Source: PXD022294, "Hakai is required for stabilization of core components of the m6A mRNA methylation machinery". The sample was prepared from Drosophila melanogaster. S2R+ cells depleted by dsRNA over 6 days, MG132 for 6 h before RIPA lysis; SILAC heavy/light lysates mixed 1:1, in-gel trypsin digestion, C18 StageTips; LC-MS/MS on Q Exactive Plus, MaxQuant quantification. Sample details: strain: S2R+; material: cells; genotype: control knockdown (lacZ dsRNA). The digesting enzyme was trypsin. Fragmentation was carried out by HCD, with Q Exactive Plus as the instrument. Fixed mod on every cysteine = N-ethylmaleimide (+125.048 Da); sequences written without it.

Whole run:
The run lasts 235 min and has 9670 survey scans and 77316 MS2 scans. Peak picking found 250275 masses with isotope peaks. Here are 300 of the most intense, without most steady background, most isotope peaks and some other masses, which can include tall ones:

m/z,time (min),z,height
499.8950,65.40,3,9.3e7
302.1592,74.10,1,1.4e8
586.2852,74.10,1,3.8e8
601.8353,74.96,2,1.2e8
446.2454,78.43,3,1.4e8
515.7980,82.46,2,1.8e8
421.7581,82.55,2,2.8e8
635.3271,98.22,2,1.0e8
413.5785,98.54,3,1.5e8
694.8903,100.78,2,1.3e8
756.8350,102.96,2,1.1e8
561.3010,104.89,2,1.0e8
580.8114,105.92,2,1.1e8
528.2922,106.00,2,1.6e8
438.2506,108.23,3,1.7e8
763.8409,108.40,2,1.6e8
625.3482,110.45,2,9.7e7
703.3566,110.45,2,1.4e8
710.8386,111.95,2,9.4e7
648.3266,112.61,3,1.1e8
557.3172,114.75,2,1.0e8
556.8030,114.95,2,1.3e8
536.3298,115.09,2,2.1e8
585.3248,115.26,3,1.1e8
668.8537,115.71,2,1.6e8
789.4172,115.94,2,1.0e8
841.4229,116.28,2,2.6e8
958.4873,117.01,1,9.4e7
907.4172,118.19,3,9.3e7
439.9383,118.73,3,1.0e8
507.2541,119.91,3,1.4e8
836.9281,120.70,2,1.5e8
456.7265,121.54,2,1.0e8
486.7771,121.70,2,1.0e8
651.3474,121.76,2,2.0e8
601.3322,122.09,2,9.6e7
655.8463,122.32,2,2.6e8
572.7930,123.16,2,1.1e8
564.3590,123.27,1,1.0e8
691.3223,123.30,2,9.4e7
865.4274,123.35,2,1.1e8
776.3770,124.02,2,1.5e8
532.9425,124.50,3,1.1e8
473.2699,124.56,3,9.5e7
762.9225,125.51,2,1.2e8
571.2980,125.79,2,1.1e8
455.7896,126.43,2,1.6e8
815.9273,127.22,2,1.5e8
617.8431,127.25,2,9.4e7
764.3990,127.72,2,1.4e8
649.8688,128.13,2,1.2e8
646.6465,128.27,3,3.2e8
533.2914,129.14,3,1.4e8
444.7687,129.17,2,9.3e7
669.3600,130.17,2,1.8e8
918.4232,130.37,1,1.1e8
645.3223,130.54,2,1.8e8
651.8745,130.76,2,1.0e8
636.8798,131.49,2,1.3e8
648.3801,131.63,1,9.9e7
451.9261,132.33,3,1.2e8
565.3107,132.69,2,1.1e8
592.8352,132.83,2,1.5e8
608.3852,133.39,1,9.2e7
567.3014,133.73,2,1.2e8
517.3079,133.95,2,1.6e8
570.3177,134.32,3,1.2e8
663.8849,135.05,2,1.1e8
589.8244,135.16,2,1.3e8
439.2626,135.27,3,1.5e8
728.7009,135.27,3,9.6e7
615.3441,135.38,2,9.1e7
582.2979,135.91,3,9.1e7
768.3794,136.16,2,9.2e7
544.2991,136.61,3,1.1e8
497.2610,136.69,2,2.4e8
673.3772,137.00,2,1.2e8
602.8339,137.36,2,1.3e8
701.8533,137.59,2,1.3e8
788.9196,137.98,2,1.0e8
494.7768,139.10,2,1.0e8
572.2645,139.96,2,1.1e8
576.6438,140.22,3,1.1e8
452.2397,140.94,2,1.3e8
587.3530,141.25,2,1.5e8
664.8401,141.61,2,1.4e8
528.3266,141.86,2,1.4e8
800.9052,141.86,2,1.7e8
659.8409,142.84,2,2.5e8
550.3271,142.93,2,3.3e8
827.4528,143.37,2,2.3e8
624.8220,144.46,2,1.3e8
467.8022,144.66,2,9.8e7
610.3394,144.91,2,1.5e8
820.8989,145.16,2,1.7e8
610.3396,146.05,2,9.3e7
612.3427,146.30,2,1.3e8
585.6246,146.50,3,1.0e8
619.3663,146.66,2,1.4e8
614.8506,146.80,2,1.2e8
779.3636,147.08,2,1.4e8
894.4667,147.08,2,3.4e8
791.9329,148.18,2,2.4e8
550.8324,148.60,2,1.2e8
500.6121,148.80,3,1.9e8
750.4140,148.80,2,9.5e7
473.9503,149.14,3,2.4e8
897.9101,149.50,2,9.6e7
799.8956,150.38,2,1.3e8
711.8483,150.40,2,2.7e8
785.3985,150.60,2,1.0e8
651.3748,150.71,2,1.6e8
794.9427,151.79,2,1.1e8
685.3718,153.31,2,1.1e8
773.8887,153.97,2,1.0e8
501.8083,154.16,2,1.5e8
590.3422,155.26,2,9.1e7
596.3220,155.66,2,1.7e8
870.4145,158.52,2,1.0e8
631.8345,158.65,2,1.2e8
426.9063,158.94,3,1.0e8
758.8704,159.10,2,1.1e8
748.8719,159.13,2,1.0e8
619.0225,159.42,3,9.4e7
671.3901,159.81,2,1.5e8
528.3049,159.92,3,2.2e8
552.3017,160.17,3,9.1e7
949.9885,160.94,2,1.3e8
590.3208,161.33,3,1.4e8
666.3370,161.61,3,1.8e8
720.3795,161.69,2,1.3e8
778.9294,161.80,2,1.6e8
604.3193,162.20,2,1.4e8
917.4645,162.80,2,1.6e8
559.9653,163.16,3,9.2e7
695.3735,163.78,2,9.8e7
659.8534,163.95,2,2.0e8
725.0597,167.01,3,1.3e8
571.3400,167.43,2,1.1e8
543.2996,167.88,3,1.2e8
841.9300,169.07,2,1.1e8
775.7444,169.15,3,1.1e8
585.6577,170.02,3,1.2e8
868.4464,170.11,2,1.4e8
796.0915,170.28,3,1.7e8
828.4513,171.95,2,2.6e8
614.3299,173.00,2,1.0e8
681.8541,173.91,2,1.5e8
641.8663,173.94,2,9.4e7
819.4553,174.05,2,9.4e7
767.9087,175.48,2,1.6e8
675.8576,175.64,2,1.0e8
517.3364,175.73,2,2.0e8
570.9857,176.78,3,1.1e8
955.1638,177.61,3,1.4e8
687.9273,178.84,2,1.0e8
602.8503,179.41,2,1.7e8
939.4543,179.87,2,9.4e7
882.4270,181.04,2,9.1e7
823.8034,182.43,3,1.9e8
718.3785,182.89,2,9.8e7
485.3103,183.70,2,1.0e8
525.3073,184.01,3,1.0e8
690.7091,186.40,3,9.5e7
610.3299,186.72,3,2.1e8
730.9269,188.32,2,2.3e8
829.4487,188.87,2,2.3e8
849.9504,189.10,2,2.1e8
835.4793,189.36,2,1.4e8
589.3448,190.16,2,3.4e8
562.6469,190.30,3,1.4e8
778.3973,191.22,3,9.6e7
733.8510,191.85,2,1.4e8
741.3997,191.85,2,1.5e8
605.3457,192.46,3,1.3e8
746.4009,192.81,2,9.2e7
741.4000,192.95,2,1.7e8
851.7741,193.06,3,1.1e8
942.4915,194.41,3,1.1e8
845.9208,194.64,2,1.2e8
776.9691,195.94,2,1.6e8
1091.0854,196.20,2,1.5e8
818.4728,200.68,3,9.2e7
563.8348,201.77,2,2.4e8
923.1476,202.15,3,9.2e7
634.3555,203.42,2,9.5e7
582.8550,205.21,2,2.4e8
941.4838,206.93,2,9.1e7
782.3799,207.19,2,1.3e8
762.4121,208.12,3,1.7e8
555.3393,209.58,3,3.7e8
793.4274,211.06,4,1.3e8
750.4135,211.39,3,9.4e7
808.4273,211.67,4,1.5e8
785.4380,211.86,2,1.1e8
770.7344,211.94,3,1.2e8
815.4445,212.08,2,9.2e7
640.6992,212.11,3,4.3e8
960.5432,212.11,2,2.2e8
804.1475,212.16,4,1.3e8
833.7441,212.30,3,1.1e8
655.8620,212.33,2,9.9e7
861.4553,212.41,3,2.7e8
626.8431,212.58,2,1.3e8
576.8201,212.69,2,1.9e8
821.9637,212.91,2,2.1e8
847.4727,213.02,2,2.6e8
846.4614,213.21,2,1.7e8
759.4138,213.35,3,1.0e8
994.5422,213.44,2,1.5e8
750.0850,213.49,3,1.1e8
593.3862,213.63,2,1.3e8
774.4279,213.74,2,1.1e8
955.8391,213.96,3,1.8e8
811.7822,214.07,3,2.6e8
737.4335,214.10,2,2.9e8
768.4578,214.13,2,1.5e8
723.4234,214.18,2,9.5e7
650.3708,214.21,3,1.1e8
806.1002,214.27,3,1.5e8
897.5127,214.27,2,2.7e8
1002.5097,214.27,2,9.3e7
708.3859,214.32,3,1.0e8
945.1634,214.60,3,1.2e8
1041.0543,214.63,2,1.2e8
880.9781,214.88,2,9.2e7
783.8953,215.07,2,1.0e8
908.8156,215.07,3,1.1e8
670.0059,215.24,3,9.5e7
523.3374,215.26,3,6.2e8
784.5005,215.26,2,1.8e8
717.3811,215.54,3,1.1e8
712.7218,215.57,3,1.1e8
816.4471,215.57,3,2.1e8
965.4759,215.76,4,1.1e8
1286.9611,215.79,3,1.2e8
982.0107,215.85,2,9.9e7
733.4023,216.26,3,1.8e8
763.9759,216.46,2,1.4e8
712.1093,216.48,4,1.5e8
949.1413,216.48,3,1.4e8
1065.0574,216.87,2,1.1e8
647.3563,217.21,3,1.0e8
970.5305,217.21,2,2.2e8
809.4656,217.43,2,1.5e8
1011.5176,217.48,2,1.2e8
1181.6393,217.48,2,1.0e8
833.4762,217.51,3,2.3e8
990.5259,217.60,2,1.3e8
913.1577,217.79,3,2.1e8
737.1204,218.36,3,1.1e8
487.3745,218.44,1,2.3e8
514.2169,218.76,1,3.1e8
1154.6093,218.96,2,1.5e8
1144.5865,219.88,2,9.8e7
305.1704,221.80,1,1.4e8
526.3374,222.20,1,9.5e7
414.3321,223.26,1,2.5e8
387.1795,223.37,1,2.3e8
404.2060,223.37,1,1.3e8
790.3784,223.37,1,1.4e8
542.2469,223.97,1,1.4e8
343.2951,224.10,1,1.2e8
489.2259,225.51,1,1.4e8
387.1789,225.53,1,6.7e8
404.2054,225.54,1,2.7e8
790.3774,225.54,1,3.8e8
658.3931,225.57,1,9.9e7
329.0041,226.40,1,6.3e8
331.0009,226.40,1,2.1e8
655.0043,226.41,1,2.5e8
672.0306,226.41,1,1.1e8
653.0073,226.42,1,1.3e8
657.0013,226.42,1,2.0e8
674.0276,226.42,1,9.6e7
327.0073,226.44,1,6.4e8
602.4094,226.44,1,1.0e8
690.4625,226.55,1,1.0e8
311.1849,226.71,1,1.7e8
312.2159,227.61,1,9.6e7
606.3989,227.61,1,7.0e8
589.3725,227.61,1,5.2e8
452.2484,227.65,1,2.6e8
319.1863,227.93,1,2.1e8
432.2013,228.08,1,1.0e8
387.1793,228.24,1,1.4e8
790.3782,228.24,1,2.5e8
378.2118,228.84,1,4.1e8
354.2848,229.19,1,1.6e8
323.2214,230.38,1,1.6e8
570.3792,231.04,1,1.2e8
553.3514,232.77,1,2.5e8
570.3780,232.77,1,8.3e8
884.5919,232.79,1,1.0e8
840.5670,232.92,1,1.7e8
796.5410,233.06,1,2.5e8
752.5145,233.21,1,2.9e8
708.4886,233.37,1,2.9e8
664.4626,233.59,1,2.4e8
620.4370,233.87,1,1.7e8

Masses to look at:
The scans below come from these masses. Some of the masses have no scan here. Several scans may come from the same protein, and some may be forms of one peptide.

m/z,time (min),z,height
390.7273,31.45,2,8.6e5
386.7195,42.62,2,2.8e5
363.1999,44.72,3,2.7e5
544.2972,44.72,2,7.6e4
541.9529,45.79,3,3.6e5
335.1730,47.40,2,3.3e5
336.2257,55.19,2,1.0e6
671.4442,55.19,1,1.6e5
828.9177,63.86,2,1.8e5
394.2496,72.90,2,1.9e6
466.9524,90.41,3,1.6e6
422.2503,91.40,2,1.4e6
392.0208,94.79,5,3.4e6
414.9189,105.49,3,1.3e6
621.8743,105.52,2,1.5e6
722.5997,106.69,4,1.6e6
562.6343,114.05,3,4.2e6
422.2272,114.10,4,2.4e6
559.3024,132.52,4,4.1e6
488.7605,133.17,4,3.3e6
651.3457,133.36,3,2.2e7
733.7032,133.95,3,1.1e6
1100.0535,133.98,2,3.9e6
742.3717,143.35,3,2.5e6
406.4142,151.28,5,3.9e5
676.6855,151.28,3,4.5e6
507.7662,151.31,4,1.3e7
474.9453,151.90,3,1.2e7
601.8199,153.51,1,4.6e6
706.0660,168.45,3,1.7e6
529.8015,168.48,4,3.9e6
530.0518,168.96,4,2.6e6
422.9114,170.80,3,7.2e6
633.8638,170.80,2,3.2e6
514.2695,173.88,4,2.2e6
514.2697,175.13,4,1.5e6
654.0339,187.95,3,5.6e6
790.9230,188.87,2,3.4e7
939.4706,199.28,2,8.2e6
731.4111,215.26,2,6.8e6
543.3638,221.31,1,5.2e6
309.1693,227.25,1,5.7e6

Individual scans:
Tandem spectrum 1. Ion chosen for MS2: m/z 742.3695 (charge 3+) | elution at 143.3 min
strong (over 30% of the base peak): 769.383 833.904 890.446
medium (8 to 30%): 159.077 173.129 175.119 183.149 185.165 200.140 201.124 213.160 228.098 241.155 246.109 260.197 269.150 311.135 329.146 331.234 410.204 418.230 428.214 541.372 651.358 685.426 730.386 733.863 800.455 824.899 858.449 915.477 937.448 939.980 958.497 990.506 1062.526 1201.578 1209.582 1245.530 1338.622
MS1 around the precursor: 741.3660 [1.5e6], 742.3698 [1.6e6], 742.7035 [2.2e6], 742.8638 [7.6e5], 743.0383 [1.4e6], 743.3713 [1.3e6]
Annotation: 260.197 [y2], 331.234 [y3], 541.372 [y5], 685.426 [y7], 800.455 [y8], 915.477 [y9], 1209.582 [y11], 1338.622 [y12], 733.863 [y13++], 769.383 [y14++], 833.904 [y15++], 890.446 [y16++], 939.980 [y17++], 990.506 [y18++], 159.077 [b2], 246.109 [b3], 824.899 [y15-H2O++], 858.449 [y16-CH4SO++], 228.098 [b3-H2O], 329.146 [b4-H2O], 428.214 [b5-H2O], 173.129 [internal TV-CO], 185.165 [internal VL-CO], 200.140 [internal AK], 201.124 [internal TV], 213.160 [internal VL]
ID: TGSTVLEAKEFM(ox)DDGSPIALK
Reliability: 0.99
Source protein: RE08455p (CG4752, Q8MS45)

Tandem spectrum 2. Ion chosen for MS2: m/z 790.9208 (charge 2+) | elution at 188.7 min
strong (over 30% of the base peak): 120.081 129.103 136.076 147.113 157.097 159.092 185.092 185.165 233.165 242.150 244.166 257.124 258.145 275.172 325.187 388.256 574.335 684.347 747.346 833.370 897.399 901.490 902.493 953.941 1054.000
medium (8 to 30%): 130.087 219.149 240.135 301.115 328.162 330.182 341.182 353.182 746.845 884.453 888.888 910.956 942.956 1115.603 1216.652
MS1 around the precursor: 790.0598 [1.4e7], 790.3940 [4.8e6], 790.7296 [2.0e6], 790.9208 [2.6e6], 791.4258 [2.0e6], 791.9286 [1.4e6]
Annotation: 147.113 [y1], 129.103 [y1-H2O], 130.087 [y1-NH3], 219.149 [a2], 120.081 [immonium F], 136.076 [immonium Y]
ID: FVELQAEINNYLK
Reliability: 0.60
Other candidates: LVPTGLDFGVEGFTK at M+1 (0.10); none of these (0.30)
The evidence is split between these peptides.
Source protein: RE08455p (CG4752, Q8MS45), if the peptide is right

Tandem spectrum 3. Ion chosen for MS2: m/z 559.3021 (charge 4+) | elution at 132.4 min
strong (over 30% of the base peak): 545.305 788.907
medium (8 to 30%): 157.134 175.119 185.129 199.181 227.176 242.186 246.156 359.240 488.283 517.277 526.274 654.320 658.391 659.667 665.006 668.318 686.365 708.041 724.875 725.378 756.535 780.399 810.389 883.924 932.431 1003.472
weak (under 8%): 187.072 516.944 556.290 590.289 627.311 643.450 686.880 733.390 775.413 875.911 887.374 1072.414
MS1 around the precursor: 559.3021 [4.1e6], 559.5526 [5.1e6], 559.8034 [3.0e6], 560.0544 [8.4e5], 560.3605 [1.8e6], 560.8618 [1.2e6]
Annotation: none made
ID: no confident match

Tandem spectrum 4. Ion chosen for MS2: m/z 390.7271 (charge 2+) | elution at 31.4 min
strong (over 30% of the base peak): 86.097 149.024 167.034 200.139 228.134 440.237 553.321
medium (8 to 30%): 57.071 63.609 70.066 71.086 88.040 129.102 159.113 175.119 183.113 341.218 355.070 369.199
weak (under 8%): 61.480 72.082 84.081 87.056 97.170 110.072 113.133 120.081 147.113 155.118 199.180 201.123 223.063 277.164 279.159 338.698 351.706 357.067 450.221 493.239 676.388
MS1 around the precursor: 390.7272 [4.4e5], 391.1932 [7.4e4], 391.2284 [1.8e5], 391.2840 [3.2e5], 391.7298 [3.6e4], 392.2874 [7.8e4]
Annotation: 175.119 [y1], 369.199 [y3], 440.237 [y4], 553.321 [y5], 277.164 [y5++], 228.134 [b2], 341.218 [b3], 87.056 [a1], 200.139 [a2], 86.097 [immonium L/I], 110.072 [immonium H]
ID: NLLAGHR
Reliability: 0.95
Source protein: RE08455p (CG4752, Q8MS45)

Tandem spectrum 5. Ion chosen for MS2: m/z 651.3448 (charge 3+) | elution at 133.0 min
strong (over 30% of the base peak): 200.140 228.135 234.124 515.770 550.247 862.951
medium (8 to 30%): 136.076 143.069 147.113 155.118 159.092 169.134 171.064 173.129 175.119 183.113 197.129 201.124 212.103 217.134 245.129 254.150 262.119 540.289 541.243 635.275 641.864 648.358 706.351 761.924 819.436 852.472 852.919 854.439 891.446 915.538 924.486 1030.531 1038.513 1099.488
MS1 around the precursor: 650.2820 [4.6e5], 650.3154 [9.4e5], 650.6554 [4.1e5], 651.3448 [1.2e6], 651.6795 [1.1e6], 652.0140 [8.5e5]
Annotation: 147.113 [y1], 540.289 [y5], 852.472 [y8], 648.358 [y12++], 761.924 [y14++], 819.436 [y15++], 862.951 [y16++], 228.135 [b2], 854.439 [y16-NH3++], 200.140 [a2], 173.129 [internal LS-CO], 183.113 [internal LS-H2O], 201.124 [internal LS]
ID: NLSDNLSDLKAQIAANHK
Reliability: 0.90
Source protein: RE08455p (CG4752, Q8MS45)

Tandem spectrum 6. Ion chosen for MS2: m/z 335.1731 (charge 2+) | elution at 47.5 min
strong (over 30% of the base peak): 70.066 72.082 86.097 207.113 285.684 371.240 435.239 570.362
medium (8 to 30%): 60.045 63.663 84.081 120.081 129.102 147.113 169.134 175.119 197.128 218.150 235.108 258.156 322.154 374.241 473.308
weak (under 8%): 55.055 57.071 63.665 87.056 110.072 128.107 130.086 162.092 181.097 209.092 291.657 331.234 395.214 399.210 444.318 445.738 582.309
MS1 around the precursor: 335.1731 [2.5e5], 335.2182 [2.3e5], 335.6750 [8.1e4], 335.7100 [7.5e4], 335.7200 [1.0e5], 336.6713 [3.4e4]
Annotation: none made
ID: no confident match

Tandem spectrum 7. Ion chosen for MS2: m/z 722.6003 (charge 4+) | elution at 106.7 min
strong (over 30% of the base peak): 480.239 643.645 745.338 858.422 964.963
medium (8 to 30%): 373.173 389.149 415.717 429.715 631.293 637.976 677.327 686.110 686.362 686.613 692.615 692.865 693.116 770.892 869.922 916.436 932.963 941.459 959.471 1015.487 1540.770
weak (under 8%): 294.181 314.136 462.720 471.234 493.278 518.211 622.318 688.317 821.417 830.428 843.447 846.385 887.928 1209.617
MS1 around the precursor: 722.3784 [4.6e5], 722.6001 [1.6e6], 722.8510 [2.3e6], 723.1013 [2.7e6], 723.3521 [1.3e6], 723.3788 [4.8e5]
Annotation: 294.181 [y2], 493.278 [y5], 622.318 [y6], 821.417 [y8], 1209.617 [y12], 1540.770 [y15], 770.892 [y15++], 887.928 [y17++], 916.436 [y18++], 964.963 [y19++], 643.645 [y19+++], 1015.487 [y20++], 677.327 [y20+++], 518.211 [b5], 631.293 [b6], 688.317 [b7], 745.338 [b8], 373.173 [b8++], 858.422 [b9], 429.715 [b9++], 959.471 [b10], 480.239 [b10++], 932.963 [y19-CH4SO++], 314.136 [b3-H2O], 941.459 [b10-H2O], 471.234 [b10-H2O++], 830.428 [a9], 389.149 [internal PGSM(ox)]
ID: GHHADIGGITPGSM(ox)PPHSTSLAQEGAAFK
Reliability: 0.99
Source protein: RE08455p (CG4752, Q8MS45)

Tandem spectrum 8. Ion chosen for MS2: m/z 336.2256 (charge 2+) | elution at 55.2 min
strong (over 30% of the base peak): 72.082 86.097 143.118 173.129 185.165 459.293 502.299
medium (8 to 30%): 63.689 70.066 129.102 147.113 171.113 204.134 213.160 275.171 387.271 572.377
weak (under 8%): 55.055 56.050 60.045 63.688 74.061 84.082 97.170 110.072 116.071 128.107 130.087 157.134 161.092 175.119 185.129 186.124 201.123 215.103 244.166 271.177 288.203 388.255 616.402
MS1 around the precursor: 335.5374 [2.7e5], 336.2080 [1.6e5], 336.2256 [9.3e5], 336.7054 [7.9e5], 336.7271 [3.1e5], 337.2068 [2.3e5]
Annotation: 147.113 [y1], 204.134 [y2], 275.171 [y3], 388.255 [y4], 459.293 [y5], 572.377 [y6], 213.160 [b2], 129.102 [y1-H2O], 130.087 [y1-NH3], 186.124 [y2-H2O], 185.165 [a2], 157.134 [internal IA-CO], 185.129 [internal IA], 72.082 [immonium V], 84.082 [immonium K-NH3], 86.097 [immonium L/I]
ID: VIALAGK
Reliability: 0.99
Source protein: RE08455p (CG4752, Q8MS45)

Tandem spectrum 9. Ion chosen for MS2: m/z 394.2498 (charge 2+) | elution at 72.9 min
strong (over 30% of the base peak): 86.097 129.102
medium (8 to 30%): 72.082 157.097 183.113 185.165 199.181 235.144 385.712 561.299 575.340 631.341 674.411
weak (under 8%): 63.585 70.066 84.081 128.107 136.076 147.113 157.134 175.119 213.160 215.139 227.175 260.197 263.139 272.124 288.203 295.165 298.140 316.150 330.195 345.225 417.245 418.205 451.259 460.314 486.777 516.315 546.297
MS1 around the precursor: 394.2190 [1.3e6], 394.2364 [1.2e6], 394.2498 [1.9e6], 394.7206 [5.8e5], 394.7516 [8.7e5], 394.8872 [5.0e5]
Annotation: 147.113 [y1], 260.197 [y2], 460.314 [y4], 575.340 [y5], 674.411 [y6], 213.160 [b2], 129.102 [y1-H2O], 185.165 [a2], 298.140 [internal VDT-H2O], 316.150 [internal VDT], 72.082 [immonium V], 84.081 [immonium K-NH3], 86.097 [immonium L/I]
ID: IVDTVLK
Reliability: 0.80
Other candidates: none of these (0.20)
Source protein: RE08455p (CG4752, Q8MS45), if the peptide is right

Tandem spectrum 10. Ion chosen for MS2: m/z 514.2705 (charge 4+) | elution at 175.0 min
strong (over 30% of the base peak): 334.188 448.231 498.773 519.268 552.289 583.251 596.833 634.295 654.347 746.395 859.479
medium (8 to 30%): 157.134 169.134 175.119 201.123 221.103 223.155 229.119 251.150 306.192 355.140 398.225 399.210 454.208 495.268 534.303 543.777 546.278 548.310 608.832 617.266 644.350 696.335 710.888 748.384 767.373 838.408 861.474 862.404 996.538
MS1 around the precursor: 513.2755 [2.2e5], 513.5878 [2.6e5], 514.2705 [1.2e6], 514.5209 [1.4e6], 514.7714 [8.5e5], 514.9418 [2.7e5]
Annotation: 175.119 [y1], 399.210 [y3], 546.278 [y4], 746.395 [y6], 859.479 [y7], 996.538 [y8], 498.773 [y8++], 548.310 [y9++], 596.833 [y10++], 398.225 [y10+++], 654.347 [y11++], 710.888 [y12++], 221.103 [b2], 334.188 [b3], 448.231 [b4], 519.268 [b5], 634.295 [b6], 862.404 [b8], 617.266 [b6-NH3], 306.192 [a3], 201.123 [internal LS], 223.155 [internal HL-CO], 229.119 [internal DL], 251.150 [internal HL], 534.303 [internal PVHLS]
ID: (+26)-HGINADLDPVHLSIFSHR
Reliability: 0.80
Other candidates: none of these (0.20)
Source protein: RE08455p (CG4752, Q8MS45), if the peptide is right

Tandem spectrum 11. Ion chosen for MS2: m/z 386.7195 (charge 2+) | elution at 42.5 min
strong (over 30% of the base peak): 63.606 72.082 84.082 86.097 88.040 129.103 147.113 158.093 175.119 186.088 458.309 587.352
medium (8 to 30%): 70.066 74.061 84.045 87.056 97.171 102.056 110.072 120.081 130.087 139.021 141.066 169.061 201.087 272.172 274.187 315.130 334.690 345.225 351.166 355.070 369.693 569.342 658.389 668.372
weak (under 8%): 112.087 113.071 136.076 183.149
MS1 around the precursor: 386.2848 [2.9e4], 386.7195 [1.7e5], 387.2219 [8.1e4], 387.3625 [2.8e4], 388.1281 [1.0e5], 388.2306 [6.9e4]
Annotation: 175.119 [y1], 274.187 [y2], 345.225 [y3], 458.309 [y4], 587.352 [y5], 658.389 [y6], 186.088 [b2], 315.130 [b3], 569.342 [y5-H2O], 169.061 [b2-NH3], 87.056 [a1], 158.093 [a2], 201.087 [internal AE], 72.082 [immonium V], 84.045 [immonium E-H2O], 86.097 [immonium L/I], 102.056 [immonium E], 112.087 [immonium R-NH3]
ID: NAELAVR
Reliability: 0.98
Source protein: RE08455p (CG4752, Q8MS45)

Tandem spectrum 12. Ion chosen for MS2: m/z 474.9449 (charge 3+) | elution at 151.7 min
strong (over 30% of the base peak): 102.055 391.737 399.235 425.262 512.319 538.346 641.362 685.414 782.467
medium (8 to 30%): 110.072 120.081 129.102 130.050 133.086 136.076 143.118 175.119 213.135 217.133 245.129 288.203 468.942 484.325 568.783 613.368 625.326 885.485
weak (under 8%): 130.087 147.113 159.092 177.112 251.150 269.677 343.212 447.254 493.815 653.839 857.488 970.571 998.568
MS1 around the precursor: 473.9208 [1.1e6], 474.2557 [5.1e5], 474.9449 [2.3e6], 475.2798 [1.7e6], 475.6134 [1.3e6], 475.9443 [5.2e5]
Annotation: 175.119 [y1], 288.203 [y2], 425.262 [y3], 213.135 [y3++], 538.346 [y4], 269.677 [y4++], 685.414 [y5], 343.212 [y5++], 782.467 [y6], 391.737 [y6++], 399.235 [b3], 512.319 [b4], 641.362 [b5], 885.485 [b7], 998.568 [b8], 447.254 [y7-H2O++], 484.325 [a4], 613.368 [a5], 857.488 [a7], 970.571 [a8], 468.942 [precursor-H2O+++], 217.133 [internal PF-CO], 245.129 [internal PF], 251.150 [internal LH], 102.055 [immonium E], 110.072 [immonium H], 120.081 [immonium F]
ID: RIELEPFLHLR
Reliability: 0.99
Source protein: RE08455p (CG4752, Q8MS45)

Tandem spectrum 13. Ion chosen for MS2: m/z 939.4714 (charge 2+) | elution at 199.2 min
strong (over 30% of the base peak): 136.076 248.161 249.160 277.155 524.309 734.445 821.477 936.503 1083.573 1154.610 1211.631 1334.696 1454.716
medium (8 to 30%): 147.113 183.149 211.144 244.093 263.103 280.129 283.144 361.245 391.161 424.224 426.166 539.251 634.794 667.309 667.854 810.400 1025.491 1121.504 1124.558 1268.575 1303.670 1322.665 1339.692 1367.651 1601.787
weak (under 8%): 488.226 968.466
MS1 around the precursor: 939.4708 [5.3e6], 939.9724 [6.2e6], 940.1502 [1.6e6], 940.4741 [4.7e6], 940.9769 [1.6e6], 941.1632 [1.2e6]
Annotation: 147.113 [y1], 248.161 [y2], 361.245 [y3], 524.309 [y4], 734.445 [y6], 821.477 [y7], 936.503 [y8], 1083.573 [y9], 1154.610 [y10], 1211.631 [y11], 1339.692 [y12], 1454.716 [y13], 1601.787 [y14], 277.155 [b2], 424.224 [b3], 539.251 [b4], 667.309 [b5], 1322.665 [y12-NH3], 249.160 [a2], 183.149 [internal PI-CO], 211.144 [internal PI], 244.093 [internal DQ], 263.103 [internal FD], 391.161 [internal FDQ], 426.166 [internal YFD], 136.076 [immonium Y]
ID: LYFDQGAFDSPIYLTK
Reliability: 0.99
Source protein: RE08455p (CG4752, Q8MS45)

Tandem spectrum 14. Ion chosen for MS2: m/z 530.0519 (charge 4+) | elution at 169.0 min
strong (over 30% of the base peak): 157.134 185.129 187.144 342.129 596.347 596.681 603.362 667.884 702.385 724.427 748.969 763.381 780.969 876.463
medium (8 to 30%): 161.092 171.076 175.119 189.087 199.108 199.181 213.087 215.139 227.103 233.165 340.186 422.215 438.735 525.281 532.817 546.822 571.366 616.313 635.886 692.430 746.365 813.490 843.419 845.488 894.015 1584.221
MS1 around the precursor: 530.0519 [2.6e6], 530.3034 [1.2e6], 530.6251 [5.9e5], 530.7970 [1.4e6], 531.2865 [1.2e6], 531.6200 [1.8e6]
Annotation: 175.119 [y1], 546.822 [y8++], 603.362 [y9++], 667.884 [y10++], 724.427 [y11++], 780.969 [y12++], 845.488 [y13++], 894.015 [y14++], 596.347 [y14+++], 215.139 [b2], 571.366 [y9-CH4SO++], 635.886 [y10-CH4SO++], 692.430 [y11-CH4SO++], 748.969 [y12-CH4SO++], 813.490 [y13-CH4SO++], 187.144 [a2], 340.186 [internal PEI], 342.129 [internal DPE], 596.681 [y14+++ iso1]
ID: ITDPEILELRYPM(ox)ILKR at M+1
Reliability: 0.99
Source protein: RE08455p (CG4752, Q8MS45)

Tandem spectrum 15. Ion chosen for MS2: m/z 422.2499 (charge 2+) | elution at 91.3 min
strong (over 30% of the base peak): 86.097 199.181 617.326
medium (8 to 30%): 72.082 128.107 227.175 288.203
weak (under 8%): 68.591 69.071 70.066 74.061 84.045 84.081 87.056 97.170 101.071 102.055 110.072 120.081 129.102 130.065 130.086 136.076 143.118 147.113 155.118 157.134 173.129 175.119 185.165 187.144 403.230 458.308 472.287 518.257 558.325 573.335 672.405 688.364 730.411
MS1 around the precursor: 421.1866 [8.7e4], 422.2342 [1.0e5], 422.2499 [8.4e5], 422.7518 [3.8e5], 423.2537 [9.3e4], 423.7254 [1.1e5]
Annotation: 175.119 [y1], 288.203 [y2], 403.230 [y3], 518.257 [y4], 617.326 [y5], 730.411 [y6], 227.175 [b2], 199.181 [a2], 72.082 [immonium V], 86.097 [immonium L/I]
ID: IIVDDIR
Reliability: 0.99
Source protein: RE08455p (CG4752, Q8MS45)

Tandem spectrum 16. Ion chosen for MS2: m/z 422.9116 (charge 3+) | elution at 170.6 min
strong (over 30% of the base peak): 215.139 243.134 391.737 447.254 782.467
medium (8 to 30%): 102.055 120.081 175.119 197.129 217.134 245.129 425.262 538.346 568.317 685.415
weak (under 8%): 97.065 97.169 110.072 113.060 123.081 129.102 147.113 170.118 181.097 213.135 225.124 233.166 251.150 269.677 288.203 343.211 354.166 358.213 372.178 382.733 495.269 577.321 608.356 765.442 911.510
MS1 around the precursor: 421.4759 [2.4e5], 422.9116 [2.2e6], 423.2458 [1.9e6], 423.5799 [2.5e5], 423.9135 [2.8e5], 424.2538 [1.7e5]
Compared with scan 12, this peptide measures about 156.10 Da lighter. Recurring here: that scan's y3, y3++, y4, y4++, y5, y5++, y6 and y6++. Shifted by that mass: that scan's b3 to 243.134 (b2 here).
Annotation: 175.119 [y1], 288.203 [y2], 425.262 [y3], 213.135 [y3++], 538.346 [y4], 269.677 [y4++], 685.415 [y5], 343.211 [y5++], 782.467 [y6], 391.737 [y6++], 911.510 [y7], 577.321 [y9++], 243.134 [b2], 765.442 [y6-NH3], 447.254 [y7-H2O++], 568.317 [y9-H2O++], 225.124 [b2-H2O], 215.139 [a2], 217.134 [internal PF-CO], 245.129 [internal PF], 251.150 [internal LH], 354.166 [internal ELE-H2O], 358.213 [internal PFL], 372.178 [internal ELE], 495.269 [internal PFLH], 608.356 [internal PFLHL], 102.055 [immonium E], 110.072 [immonium H], 120.081 [immonium F]
ID: IELEPFLHLR
Reliability: 0.99
Source protein: RE08455p (CG4752, Q8MS45)

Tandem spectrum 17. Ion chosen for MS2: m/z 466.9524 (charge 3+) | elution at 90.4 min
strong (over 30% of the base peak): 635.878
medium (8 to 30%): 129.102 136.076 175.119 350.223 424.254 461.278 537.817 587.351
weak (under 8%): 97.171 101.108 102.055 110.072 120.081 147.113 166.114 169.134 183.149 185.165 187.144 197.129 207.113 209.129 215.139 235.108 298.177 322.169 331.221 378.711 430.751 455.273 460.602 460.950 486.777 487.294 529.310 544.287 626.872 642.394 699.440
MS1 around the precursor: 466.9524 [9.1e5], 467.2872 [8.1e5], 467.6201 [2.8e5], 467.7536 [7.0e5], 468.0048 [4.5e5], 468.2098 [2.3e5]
Annotation: 175.119 [y1], 331.221 [y2], 166.114 [y2++], 430.751 [y7++], 487.294 [y8++], 537.817 [y9++], 587.351 [y10++], 635.878 [y11++], 424.254 [y11+++], 544.287 [y4-NH3], 626.872 [y11-H2O++], 209.129 [b2-NH3], 101.108 [a1], 460.950 [precursor-H2O+++], 461.278 [precursor-NH3+++], 169.134 [internal PV-CO], 187.144 [internal TL-CO], 197.129 [internal PV], 215.139 [internal TL], 298.177 [internal PVT], 102.055 [immonium E]
ID: KPVTLSVLTERR
Reliability: 0.99
Source protein: RE08455p (CG4752, Q8MS45)

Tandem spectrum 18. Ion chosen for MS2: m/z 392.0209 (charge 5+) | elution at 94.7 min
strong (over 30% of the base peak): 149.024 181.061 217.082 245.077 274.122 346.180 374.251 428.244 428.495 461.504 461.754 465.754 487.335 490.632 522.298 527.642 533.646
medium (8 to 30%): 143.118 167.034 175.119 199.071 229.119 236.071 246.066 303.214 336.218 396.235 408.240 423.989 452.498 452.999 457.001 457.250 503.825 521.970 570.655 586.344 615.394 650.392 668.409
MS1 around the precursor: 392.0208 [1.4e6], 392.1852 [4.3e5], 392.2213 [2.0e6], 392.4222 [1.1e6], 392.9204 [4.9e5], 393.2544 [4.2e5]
Annotation: none made
ID: unidentified

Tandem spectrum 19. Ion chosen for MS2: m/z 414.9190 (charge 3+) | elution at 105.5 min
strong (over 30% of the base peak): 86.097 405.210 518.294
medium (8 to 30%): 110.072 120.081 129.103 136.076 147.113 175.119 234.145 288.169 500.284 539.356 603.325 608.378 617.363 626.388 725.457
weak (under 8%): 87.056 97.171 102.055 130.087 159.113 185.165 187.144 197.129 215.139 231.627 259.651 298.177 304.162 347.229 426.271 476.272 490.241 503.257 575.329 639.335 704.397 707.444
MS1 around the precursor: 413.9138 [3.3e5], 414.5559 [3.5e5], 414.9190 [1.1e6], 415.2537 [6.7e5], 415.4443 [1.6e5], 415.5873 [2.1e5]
Annotation: 175.119 [y1], 304.162 [y2], 405.210 [y3], 518.294 [y4], 259.651 [y4++], 617.363 [y5], 704.397 [y6], 426.271 [b4], 539.356 [b5], 626.388 [b6], 725.457 [b7], 500.284 [y4-H2O], 608.378 [b6-H2O], 707.444 [b7-H2O], 187.144 [internal TL-CO], 197.129 [internal PV], 215.139 [internal TL], 298.177 [internal PVT], 86.097 [immonium L/I], 102.055 [immonium E]
ID: KPVTLSVLTER
Reliability: 0.99
Source protein: RE08455p (CG4752, Q8MS45)
Probably mixed in: ADRFLYEISK (3+, m/z 414.56): 147.113 [y1], 234.145 [y2], 347.229 [y3], 476.272 [y4], 490.241 [b4], 603.325 [b5], 639.335 [y5]

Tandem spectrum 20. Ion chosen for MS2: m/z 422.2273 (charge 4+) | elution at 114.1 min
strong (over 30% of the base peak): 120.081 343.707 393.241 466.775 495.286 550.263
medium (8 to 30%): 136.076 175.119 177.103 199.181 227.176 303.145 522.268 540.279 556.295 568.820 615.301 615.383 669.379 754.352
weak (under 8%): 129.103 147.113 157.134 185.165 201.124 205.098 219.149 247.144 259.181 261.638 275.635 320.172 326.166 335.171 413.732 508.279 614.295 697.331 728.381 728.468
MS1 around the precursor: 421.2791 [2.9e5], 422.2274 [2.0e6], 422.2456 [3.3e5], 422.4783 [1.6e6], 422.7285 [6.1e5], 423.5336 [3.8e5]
Annotation: 175.119 [y1], 343.707 [y5++], 393.241 [y6++], 466.775 [y7++], 495.286 [y8++], 568.820 [y9++], 508.279 [y12+++], 320.172 [b2], 550.263 [b4], 275.635 [b4++], 697.331 [b5], 754.352 [b6], 556.295 [y4-NH3], 669.379 [y5-NH3], 303.145 [b2-NH3], 522.268 [a4], 177.103 [internal FG-CO], 205.098 [internal FG], 219.149 [internal FV-CO], 247.144 [internal FV], 120.081 [immonium F], 136.076 [immonium Y]
ID: YRTEFGFVLQNRR
Reliability: 0.99
Source protein: RE08455p (CG4752, Q8MS45)

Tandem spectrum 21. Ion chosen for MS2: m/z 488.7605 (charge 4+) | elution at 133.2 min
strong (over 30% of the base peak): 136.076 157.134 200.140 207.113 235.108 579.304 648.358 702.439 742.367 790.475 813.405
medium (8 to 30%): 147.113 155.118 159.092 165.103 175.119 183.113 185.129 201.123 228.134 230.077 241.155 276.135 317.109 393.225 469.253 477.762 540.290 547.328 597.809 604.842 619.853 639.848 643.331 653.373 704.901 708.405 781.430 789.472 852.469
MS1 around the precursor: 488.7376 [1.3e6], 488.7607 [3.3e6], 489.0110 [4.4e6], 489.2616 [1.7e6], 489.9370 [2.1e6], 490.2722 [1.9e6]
Same neutral mass as scan 5, at another charge and at about the same time. Recurring here: scan 5's b2, y1, y5, y8 and y12++.
Annotation: 147.113 [y1], 469.253 [y4], 540.290 [y5], 653.373 [y6], 781.430 [y7], 852.469 [y8], 547.328 [y10++], 604.842 [y11++], 648.358 [y12++], 704.901 [y13++], 228.134 [b2], 639.848 [y12-NH3++], 200.140 [a2], 317.109 [internal SDN]
ID: NLSDNLSDLKAQIAANHK
Reliability: 0.99
Source protein: RE08455p (CG4752, Q8MS45)

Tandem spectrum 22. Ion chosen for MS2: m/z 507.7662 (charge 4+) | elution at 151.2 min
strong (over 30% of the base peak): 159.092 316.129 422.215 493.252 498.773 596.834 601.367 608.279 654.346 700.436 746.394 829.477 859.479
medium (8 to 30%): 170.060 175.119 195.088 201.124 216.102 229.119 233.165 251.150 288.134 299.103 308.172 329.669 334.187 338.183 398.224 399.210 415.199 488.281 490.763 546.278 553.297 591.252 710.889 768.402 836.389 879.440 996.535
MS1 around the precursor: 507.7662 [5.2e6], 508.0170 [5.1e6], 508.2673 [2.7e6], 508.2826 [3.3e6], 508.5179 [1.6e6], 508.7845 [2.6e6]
Annotation: 175.119 [y1], 399.210 [y3], 546.278 [y4], 746.394 [y6], 859.479 [y7], 996.535 [y8], 498.773 [y8++], 596.834 [y10++], 398.224 [y10+++], 654.346 [y11++], 710.889 [y12++], 768.402 [y13++], 195.088 [b2], 308.172 [b3], 422.215 [b4], 493.252 [b5], 608.279 [b6], 836.389 [b8], 591.252 [b6-NH3], 201.124 [internal LS], 229.119 [internal DL], 251.150 [internal HL], 334.187 [internal PVH], 338.183 [internal HLS]
ID: HGINADLDPVHLSIFSHR
Reliability: 0.99
Source protein: RE08455p (CG4752, Q8MS45)
Probably mixed in: WEVIDVVR (2+, m/z 508.28): 316.129 [b2], 415.199 [b3], 488.281 [y4], 601.367 [y5], 700.436 [y6], 829.477 [y7]

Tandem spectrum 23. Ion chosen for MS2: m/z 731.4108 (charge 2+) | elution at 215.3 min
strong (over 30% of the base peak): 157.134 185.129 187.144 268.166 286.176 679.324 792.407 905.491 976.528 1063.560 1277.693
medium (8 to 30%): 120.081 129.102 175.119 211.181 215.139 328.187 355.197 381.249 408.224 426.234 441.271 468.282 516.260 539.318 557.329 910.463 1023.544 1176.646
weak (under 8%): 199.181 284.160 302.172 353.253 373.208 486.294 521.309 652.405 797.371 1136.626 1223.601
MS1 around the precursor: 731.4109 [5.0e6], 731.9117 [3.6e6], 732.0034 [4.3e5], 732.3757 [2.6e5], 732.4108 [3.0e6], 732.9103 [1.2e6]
Annotation: 175.119 [y1], 516.260 [y3], 679.324 [y4], 792.407 [y5], 905.491 [y6], 976.528 [y7], 1063.560 [y8], 1176.646 [y9], 1277.693 [y10], 185.129 [b2], 286.176 [b3], 486.294 [b5], 557.329 [b6], 268.166 [b3-H2O], 381.249 [b4-H2O], 468.282 [b5-H2O], 539.318 [b6-H2O], 652.405 [b7-H2O], 157.134 [a2], 187.144 [internal IT-CO], 215.139 [internal IT], 284.160 [internal TLS-H2O], 302.172 [internal TLS], 373.208 [internal TLSA]
ID: AITLSALIYCLR
Reliability: 0.99
Source protein: RE08455p (CG4752, Q8MS45)

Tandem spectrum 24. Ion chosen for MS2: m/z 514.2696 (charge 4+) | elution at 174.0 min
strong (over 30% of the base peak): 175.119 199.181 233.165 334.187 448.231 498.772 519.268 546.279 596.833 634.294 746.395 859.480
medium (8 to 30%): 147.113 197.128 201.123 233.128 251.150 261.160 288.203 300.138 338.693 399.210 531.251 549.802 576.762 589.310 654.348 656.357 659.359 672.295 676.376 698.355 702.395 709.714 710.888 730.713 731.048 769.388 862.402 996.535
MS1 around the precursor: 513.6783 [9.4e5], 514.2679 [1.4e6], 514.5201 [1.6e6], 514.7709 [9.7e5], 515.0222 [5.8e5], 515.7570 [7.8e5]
Relative to scan 22, the neutral mass is about 26.01 Da heavier. The peaks in common include that scan's y4, y6, y7, y8, y8++, y10++, y11++ and y12++. Shifted by that mass: that scan's b3 to 334.187, b4 to 448.231, b5 to 519.268, b6 to 634.294, b8 to 862.402.
Annotation: 175.119 [y1], 399.210 [y3], 546.279 [y4], 659.359 [y5], 746.395 [y6], 859.480 [y7], 996.535 [y8], 498.772 [y8++], 596.833 [y10++], 654.348 [y11++], 710.888 [y12++], 334.187 [b3], 448.231 [b4], 519.268 [b5], 634.294 [b6], 862.402 [b8], 698.355 [b13++], 197.128 [internal PV], 201.123 [internal LS], 233.165 [internal IF-CO], 251.150 [internal HL], 261.160 [internal IF]
ID: (+26)-HGINADLDPVHLSIFSHR
Reliability: 0.80
Other candidates: none of these (0.20)
Source protein: RE08455p (CG4752, Q8MS45), if the peptide is right

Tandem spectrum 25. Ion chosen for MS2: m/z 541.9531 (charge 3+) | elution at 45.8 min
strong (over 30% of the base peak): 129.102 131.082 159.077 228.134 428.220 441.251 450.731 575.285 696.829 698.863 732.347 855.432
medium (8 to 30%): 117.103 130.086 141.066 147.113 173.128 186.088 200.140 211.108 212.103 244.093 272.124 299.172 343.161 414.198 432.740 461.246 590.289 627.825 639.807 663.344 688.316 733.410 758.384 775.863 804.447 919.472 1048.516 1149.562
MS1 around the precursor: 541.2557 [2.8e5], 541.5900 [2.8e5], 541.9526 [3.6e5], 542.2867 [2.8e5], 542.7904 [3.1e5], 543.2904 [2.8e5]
Annotation: 461.246 [y4], 590.289 [y5], 758.384 [y7], 855.432 [y8], 428.220 [y8++], 627.825 [y12++], 663.344 [y13++], 698.863 [y14++], 228.134 [b2], 299.172 [b3], 211.108 [b2-NH3], 200.140 [a2], 186.088 [internal AN], 272.124 [internal AAE], 343.161 [internal AAAE]
ID: VQAAAEAKPPAEANTR
Reliability: 0.99
Source protein: RE08455p (CG4752, Q8MS45)
Probably mixed in: ASANETEDASEKLEK (3+, m/z 541.26): 147.113 [y1], 159.077 [b2], 733.410 [y6], 804.447 [y7], 919.472 [y8], 1048.516 [y9], 1149.562 [y10]

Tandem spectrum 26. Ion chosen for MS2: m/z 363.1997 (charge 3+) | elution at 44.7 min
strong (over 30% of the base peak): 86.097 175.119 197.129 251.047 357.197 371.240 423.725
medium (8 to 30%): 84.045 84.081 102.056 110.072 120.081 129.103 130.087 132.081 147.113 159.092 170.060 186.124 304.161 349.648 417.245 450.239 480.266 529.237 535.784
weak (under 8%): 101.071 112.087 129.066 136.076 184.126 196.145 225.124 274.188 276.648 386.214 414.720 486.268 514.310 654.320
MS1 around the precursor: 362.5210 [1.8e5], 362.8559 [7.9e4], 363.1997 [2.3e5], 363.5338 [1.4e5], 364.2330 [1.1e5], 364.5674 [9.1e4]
Annotation: 175.119 [y1], 304.161 [y2], 417.245 [y3], 423.725 [y7++], 480.266 [y8++], 386.214 [y6-H2O++], 414.720 [y7-H2O++], 225.124 [b2-NH3], 276.648 [b5-H2O++], 654.320 [b6-NH3], 101.071 [a1], 357.197 [precursor-H2O+++], 486.268 [internal RDTL], 84.045 [immonium E-H2O], 86.097 [immonium L/I], 102.056 [immonium E], 112.087 [immonium R-NH3]
ID: QIGRDTLER
Reliability: 0.99
Source protein: RE08455p (CG4752, Q8MS45)

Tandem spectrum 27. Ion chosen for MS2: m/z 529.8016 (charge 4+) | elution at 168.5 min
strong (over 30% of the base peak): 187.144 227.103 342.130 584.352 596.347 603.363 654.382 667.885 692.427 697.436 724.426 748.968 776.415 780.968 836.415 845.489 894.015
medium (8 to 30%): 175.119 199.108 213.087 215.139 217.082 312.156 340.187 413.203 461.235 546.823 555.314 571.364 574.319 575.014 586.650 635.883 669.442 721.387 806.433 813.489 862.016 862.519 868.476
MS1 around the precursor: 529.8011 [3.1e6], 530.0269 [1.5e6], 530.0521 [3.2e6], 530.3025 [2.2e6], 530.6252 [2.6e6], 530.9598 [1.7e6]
Annotation: 175.119 [y1], 546.823 [y8++], 603.363 [y9++], 667.885 [y10++], 724.426 [y11++], 780.968 [y12++], 845.489 [y13++], 894.015 [y14++], 596.347 [y14+++], 215.139 [b2], 571.364 [y9-CH4SO++], 635.883 [y10-CH4SO++], 692.427 [y11-CH4SO++], 748.968 [y12-CH4SO++], 813.489 [y13-CH4SO++], 862.016 [y14-CH4SO++], 312.156 [b3-H2O], 187.144 [a2], 199.108 [internal PE-CO], 213.087 [internal DP], 217.082 [internal TD], 227.103 [internal PE], 340.187 [internal PEI], 342.130 [internal DPE], 862.519 [y14-CH4SO++ iso1]
ID: ITDPEILELRYPM(ox)ILKR
Reliability: 0.99
Source protein: RE08455p (CG4752, Q8MS45)
Probably mixed in: KLPTDVVDFINAEK (3+, m/z 530.29): 461.235 [y4], 555.314 [b5], 574.319 [y5], 654.382 [b6], 721.387 [y6], 836.415 [y7], 868.476 [b8]

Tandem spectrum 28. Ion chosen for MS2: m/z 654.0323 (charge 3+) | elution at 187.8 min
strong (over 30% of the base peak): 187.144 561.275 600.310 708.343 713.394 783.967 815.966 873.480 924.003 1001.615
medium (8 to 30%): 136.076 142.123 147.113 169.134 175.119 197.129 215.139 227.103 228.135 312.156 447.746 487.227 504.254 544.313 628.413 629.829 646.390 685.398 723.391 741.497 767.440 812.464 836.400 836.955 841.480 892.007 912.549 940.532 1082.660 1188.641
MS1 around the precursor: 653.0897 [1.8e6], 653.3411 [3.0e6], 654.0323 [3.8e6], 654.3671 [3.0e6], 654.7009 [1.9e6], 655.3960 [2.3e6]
Compared with scan 27, the neutral mass is about 156.10 Da lighter. Shared peaks include that scan's b2. Shifted by that mass, divided by the ion's charge: scan 27's y13++ to 767.440 (y12++ here), y14++ to 815.966 (y13++ here), y14+++ to 544.313 (y13+++ here).
Annotation: 147.113 [y1], 187.144 [y3++], 767.440 [y12++], 815.966 [y13++], 544.313 [y13+++], 873.480 [y14++], 924.003 [y15++], 215.139 [b2], 783.967 [y13-CH4SO++], 841.480 [y14-CH4SO++], 892.007 [y15-CH4SO++], 197.129 [b2-H2O], 312.156 [b3-H2O], 136.076 [immonium Y]
ID: ITDPEILELRYPM(ox)ILK
Reliability: 0.90
Source protein: RE08455p (CG4752, Q8MS45)
Probably mixed in: NRESLIVQTFKELNTQFGNQSR (4+, m/z 653.09): 175.119 [y1], 487.227 [b4], 504.254 [y4], 561.275 [y5], 600.310 [b5], 708.343 [y6], 713.394 [b6], 812.464 [b7], 836.400 [y7], 1188.641 [b10]

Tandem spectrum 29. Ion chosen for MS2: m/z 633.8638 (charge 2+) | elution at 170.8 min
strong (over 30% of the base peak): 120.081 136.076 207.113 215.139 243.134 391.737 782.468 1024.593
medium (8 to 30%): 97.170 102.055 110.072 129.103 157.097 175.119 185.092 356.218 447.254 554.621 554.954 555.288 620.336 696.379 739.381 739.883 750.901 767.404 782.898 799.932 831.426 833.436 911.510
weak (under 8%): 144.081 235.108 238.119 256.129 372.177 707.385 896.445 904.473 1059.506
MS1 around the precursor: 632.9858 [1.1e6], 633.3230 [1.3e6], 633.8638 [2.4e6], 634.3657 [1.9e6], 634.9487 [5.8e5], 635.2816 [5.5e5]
The same neutral mass as scan 16, in a different charge state and at about the same time. The peaks in common include that scan's b2, y1, y6, y6++ and y7.
Annotation: 175.119 [y1], 782.468 [y6], 391.737 [y6++], 911.510 [y7], 1024.593 [y8], 243.134 [b2], 356.218 [b3], 447.254 [y7-H2O++], 215.139 [a2], 372.177 [internal ELE], 102.055 [immonium E], 110.072 [immonium H], 120.081 [immonium F]
ID: IELEPFLHLR
Reliability: 0.90
Source protein: RE08455p (CG4752, Q8MS45)

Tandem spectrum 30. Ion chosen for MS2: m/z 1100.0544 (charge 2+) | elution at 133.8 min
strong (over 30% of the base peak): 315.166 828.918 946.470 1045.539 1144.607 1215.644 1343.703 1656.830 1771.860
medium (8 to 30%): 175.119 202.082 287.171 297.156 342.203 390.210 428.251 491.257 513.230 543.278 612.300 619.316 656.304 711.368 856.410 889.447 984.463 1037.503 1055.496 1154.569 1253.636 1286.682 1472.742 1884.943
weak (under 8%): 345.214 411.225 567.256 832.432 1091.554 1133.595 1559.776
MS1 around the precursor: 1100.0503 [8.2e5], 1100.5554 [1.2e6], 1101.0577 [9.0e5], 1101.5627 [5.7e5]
Annotation: 175.119 [y1], 390.210 [y3], 491.257 [y4], 619.316 [y5], 832.432 [y7], 889.447 [y8], 946.470 [y9], 1045.539 [y10], 1144.607 [y11], 1215.644 [y12], 1286.682 [y13], 1343.703 [y14], 1472.742 [y15], 1559.776 [y16], 1656.830 [y17], 828.918 [y17++], 1771.860 [y18], 1884.943 [y19], 202.082 [b2], 315.166 [b3], 428.251 [b4], 543.278 [b5], 856.410 [b8], 984.463 [b10], 1055.496 [b11], 1154.569 [b12], 1253.636 [b13], 297.156 [b3-H2O], 411.225 [b4-NH3], 287.171 [a3], 342.203 [internal ILD], 513.230 [internal PSEGAA]
ID: NSILDPSEGAAVVGGNVQTSQR
Reliability: 0.99
Source protein: RE08455p (CG4752, Q8MS45)

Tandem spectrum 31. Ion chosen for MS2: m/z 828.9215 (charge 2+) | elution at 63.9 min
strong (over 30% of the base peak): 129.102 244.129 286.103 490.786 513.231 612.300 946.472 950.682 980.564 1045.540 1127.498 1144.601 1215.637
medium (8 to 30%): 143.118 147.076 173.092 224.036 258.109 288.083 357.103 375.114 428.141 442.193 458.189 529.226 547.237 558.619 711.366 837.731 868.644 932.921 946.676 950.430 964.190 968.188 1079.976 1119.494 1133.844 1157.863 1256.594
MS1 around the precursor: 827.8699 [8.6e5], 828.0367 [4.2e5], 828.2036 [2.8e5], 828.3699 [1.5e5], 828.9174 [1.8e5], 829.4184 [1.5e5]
Compared with scan 30, the neutral mass is about 542.27 Da lighter. Shared peaks include that scan's y9, y10, y11 and y12. Moved by the same mass: that scan's b10 to 442.193 (b5 here), b11 to 513.231 (b6 here), b12 to 612.300 (b7 here), b13 to 711.366 (b8 here).
Annotation: 946.472 [y9], 1045.540 [y10], 1144.601 [y11], 1215.637 [y12], 442.193 [b5], 513.231 [b6], 612.300 [b7], 711.366 [b8], 258.109 [internal EGA]
ID: PSEGAAVVGGNVQTSQR
Reliability: 0.85
Other candidates: none of these (0.15)
Source protein: RE08455p (CG4752, Q8MS45)

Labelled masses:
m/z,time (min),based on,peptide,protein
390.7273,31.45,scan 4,NLLAGHR,RE08455p (Q8MS45)
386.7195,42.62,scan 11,NAELAVR,RE08455p (Q8MS45)
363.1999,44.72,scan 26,QIGRDTLER,RE08455p (Q8MS45)
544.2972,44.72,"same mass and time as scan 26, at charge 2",QIGRDTLER,RE08455p (Q8MS45)
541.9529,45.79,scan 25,VQAAAEAKPPAEANTR,RE08455p (Q8MS45)
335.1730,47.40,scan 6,unlabelled,-
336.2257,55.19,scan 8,VIALAGK,RE08455p (Q8MS45)
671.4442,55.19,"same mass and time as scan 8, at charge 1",VIALAGK,RE08455p (Q8MS45)
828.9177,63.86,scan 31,PSEGAAVVGGNVQTSQR,RE08455p (Q8MS45)
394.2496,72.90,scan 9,IVDTVLK (uncertain),"RE08455p (Q8MS45), if the peptide is right"
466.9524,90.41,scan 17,KPVTLSVLTERR,RE08455p (Q8MS45)
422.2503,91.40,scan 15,IIVDDIR,RE08455p (Q8MS45)
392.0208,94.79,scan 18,unlabelled,-
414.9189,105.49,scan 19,KPVTLSVLTER,RE08455p (Q8MS45)
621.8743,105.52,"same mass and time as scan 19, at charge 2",KPVTLSVLTER,RE08455p (Q8MS45)
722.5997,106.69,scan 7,GHHADIGGITPGSM(ox)PPHSTSLAQEGAAFK,RE08455p (Q8MS45)
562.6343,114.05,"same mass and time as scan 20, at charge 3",YRTEFGFVLQNRR,RE08455p (Q8MS45)
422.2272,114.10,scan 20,YRTEFGFVLQNRR,RE08455p (Q8MS45)
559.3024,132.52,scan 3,unlabelled,-
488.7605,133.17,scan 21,NLSDNLSDLKAQIAANHK,RE08455p (Q8MS45)
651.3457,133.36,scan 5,NLSDNLSDLKAQIAANHK,RE08455p (Q8MS45)
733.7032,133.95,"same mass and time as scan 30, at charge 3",NSILDPSEGAAVVGGNVQTSQR,RE08455p (Q8MS45)
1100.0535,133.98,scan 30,NSILDPSEGAAVVGGNVQTSQR,RE08455p (Q8MS45)
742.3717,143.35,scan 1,TGSTVLEAKEFM(ox)DDGSPIALK,RE08455p (Q8MS45)
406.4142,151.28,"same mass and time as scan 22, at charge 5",HGINADLDPVHLSIFSHR,RE08455p (Q8MS45)
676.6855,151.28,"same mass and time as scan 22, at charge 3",HGINADLDPVHLSIFSHR,RE08455p (Q8MS45)
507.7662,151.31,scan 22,HGINADLDPVHLSIFSHR,RE08455p (Q8MS45)
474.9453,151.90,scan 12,RIELEPFLHLR,RE08455p (Q8MS45)
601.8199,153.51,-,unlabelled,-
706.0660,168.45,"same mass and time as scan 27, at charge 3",ITDPEILELRYPM(ox)ILKR,RE08455p (Q8MS45)
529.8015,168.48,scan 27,ITDPEILELRYPM(ox)ILKR,RE08455p (Q8MS45)
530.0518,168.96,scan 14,ITDPEILELRYPM(ox)ILKR at M+1,RE08455p (Q8MS45)
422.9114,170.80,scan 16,IELEPFLHLR,RE08455p (Q8MS45)
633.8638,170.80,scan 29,IELEPFLHLR,RE08455p (Q8MS45)
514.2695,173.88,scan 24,(+26)-HGINADLDPVHLSIFSHR (uncertain),"RE08455p (Q8MS45), if the peptide is right"
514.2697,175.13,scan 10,(+26)-HGINADLDPVHLSIFSHR (uncertain),"RE08455p (Q8MS45), if the peptide is right"
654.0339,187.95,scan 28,ITDPEILELRYPM(ox)ILK,RE08455p (Q8MS45)
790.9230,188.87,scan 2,FVELQAEINNYLK (uncertain),"RE08455p (Q8MS45), if the peptide is right"
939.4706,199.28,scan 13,LYFDQGAFDSPIYLTK,RE08455p (Q8MS45)
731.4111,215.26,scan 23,AITLSALIYCLR,RE08455p (Q8MS45)
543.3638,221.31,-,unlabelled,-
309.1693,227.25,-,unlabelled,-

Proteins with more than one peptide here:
- Scans 1, 4, 5, 7, 8, 11, 12, 13, 14, 15, 16, 17, 19, 20, 21, 22, 23, 25, 26, 27, 28, 29, 30 and 31: 21 peptides of RE08455p (CG4752, Q8MS45). These scans cover residues 569-579, 618-637, 652-690, 730-747, 857-885, 918-935, 962-968, 973-1002, 1032-1043, 1067-1088, 1148-1164, 1192-1203 and 1230-1236 of its 1294 residues. Scans 2, 9, 10 and 24 may belong here too.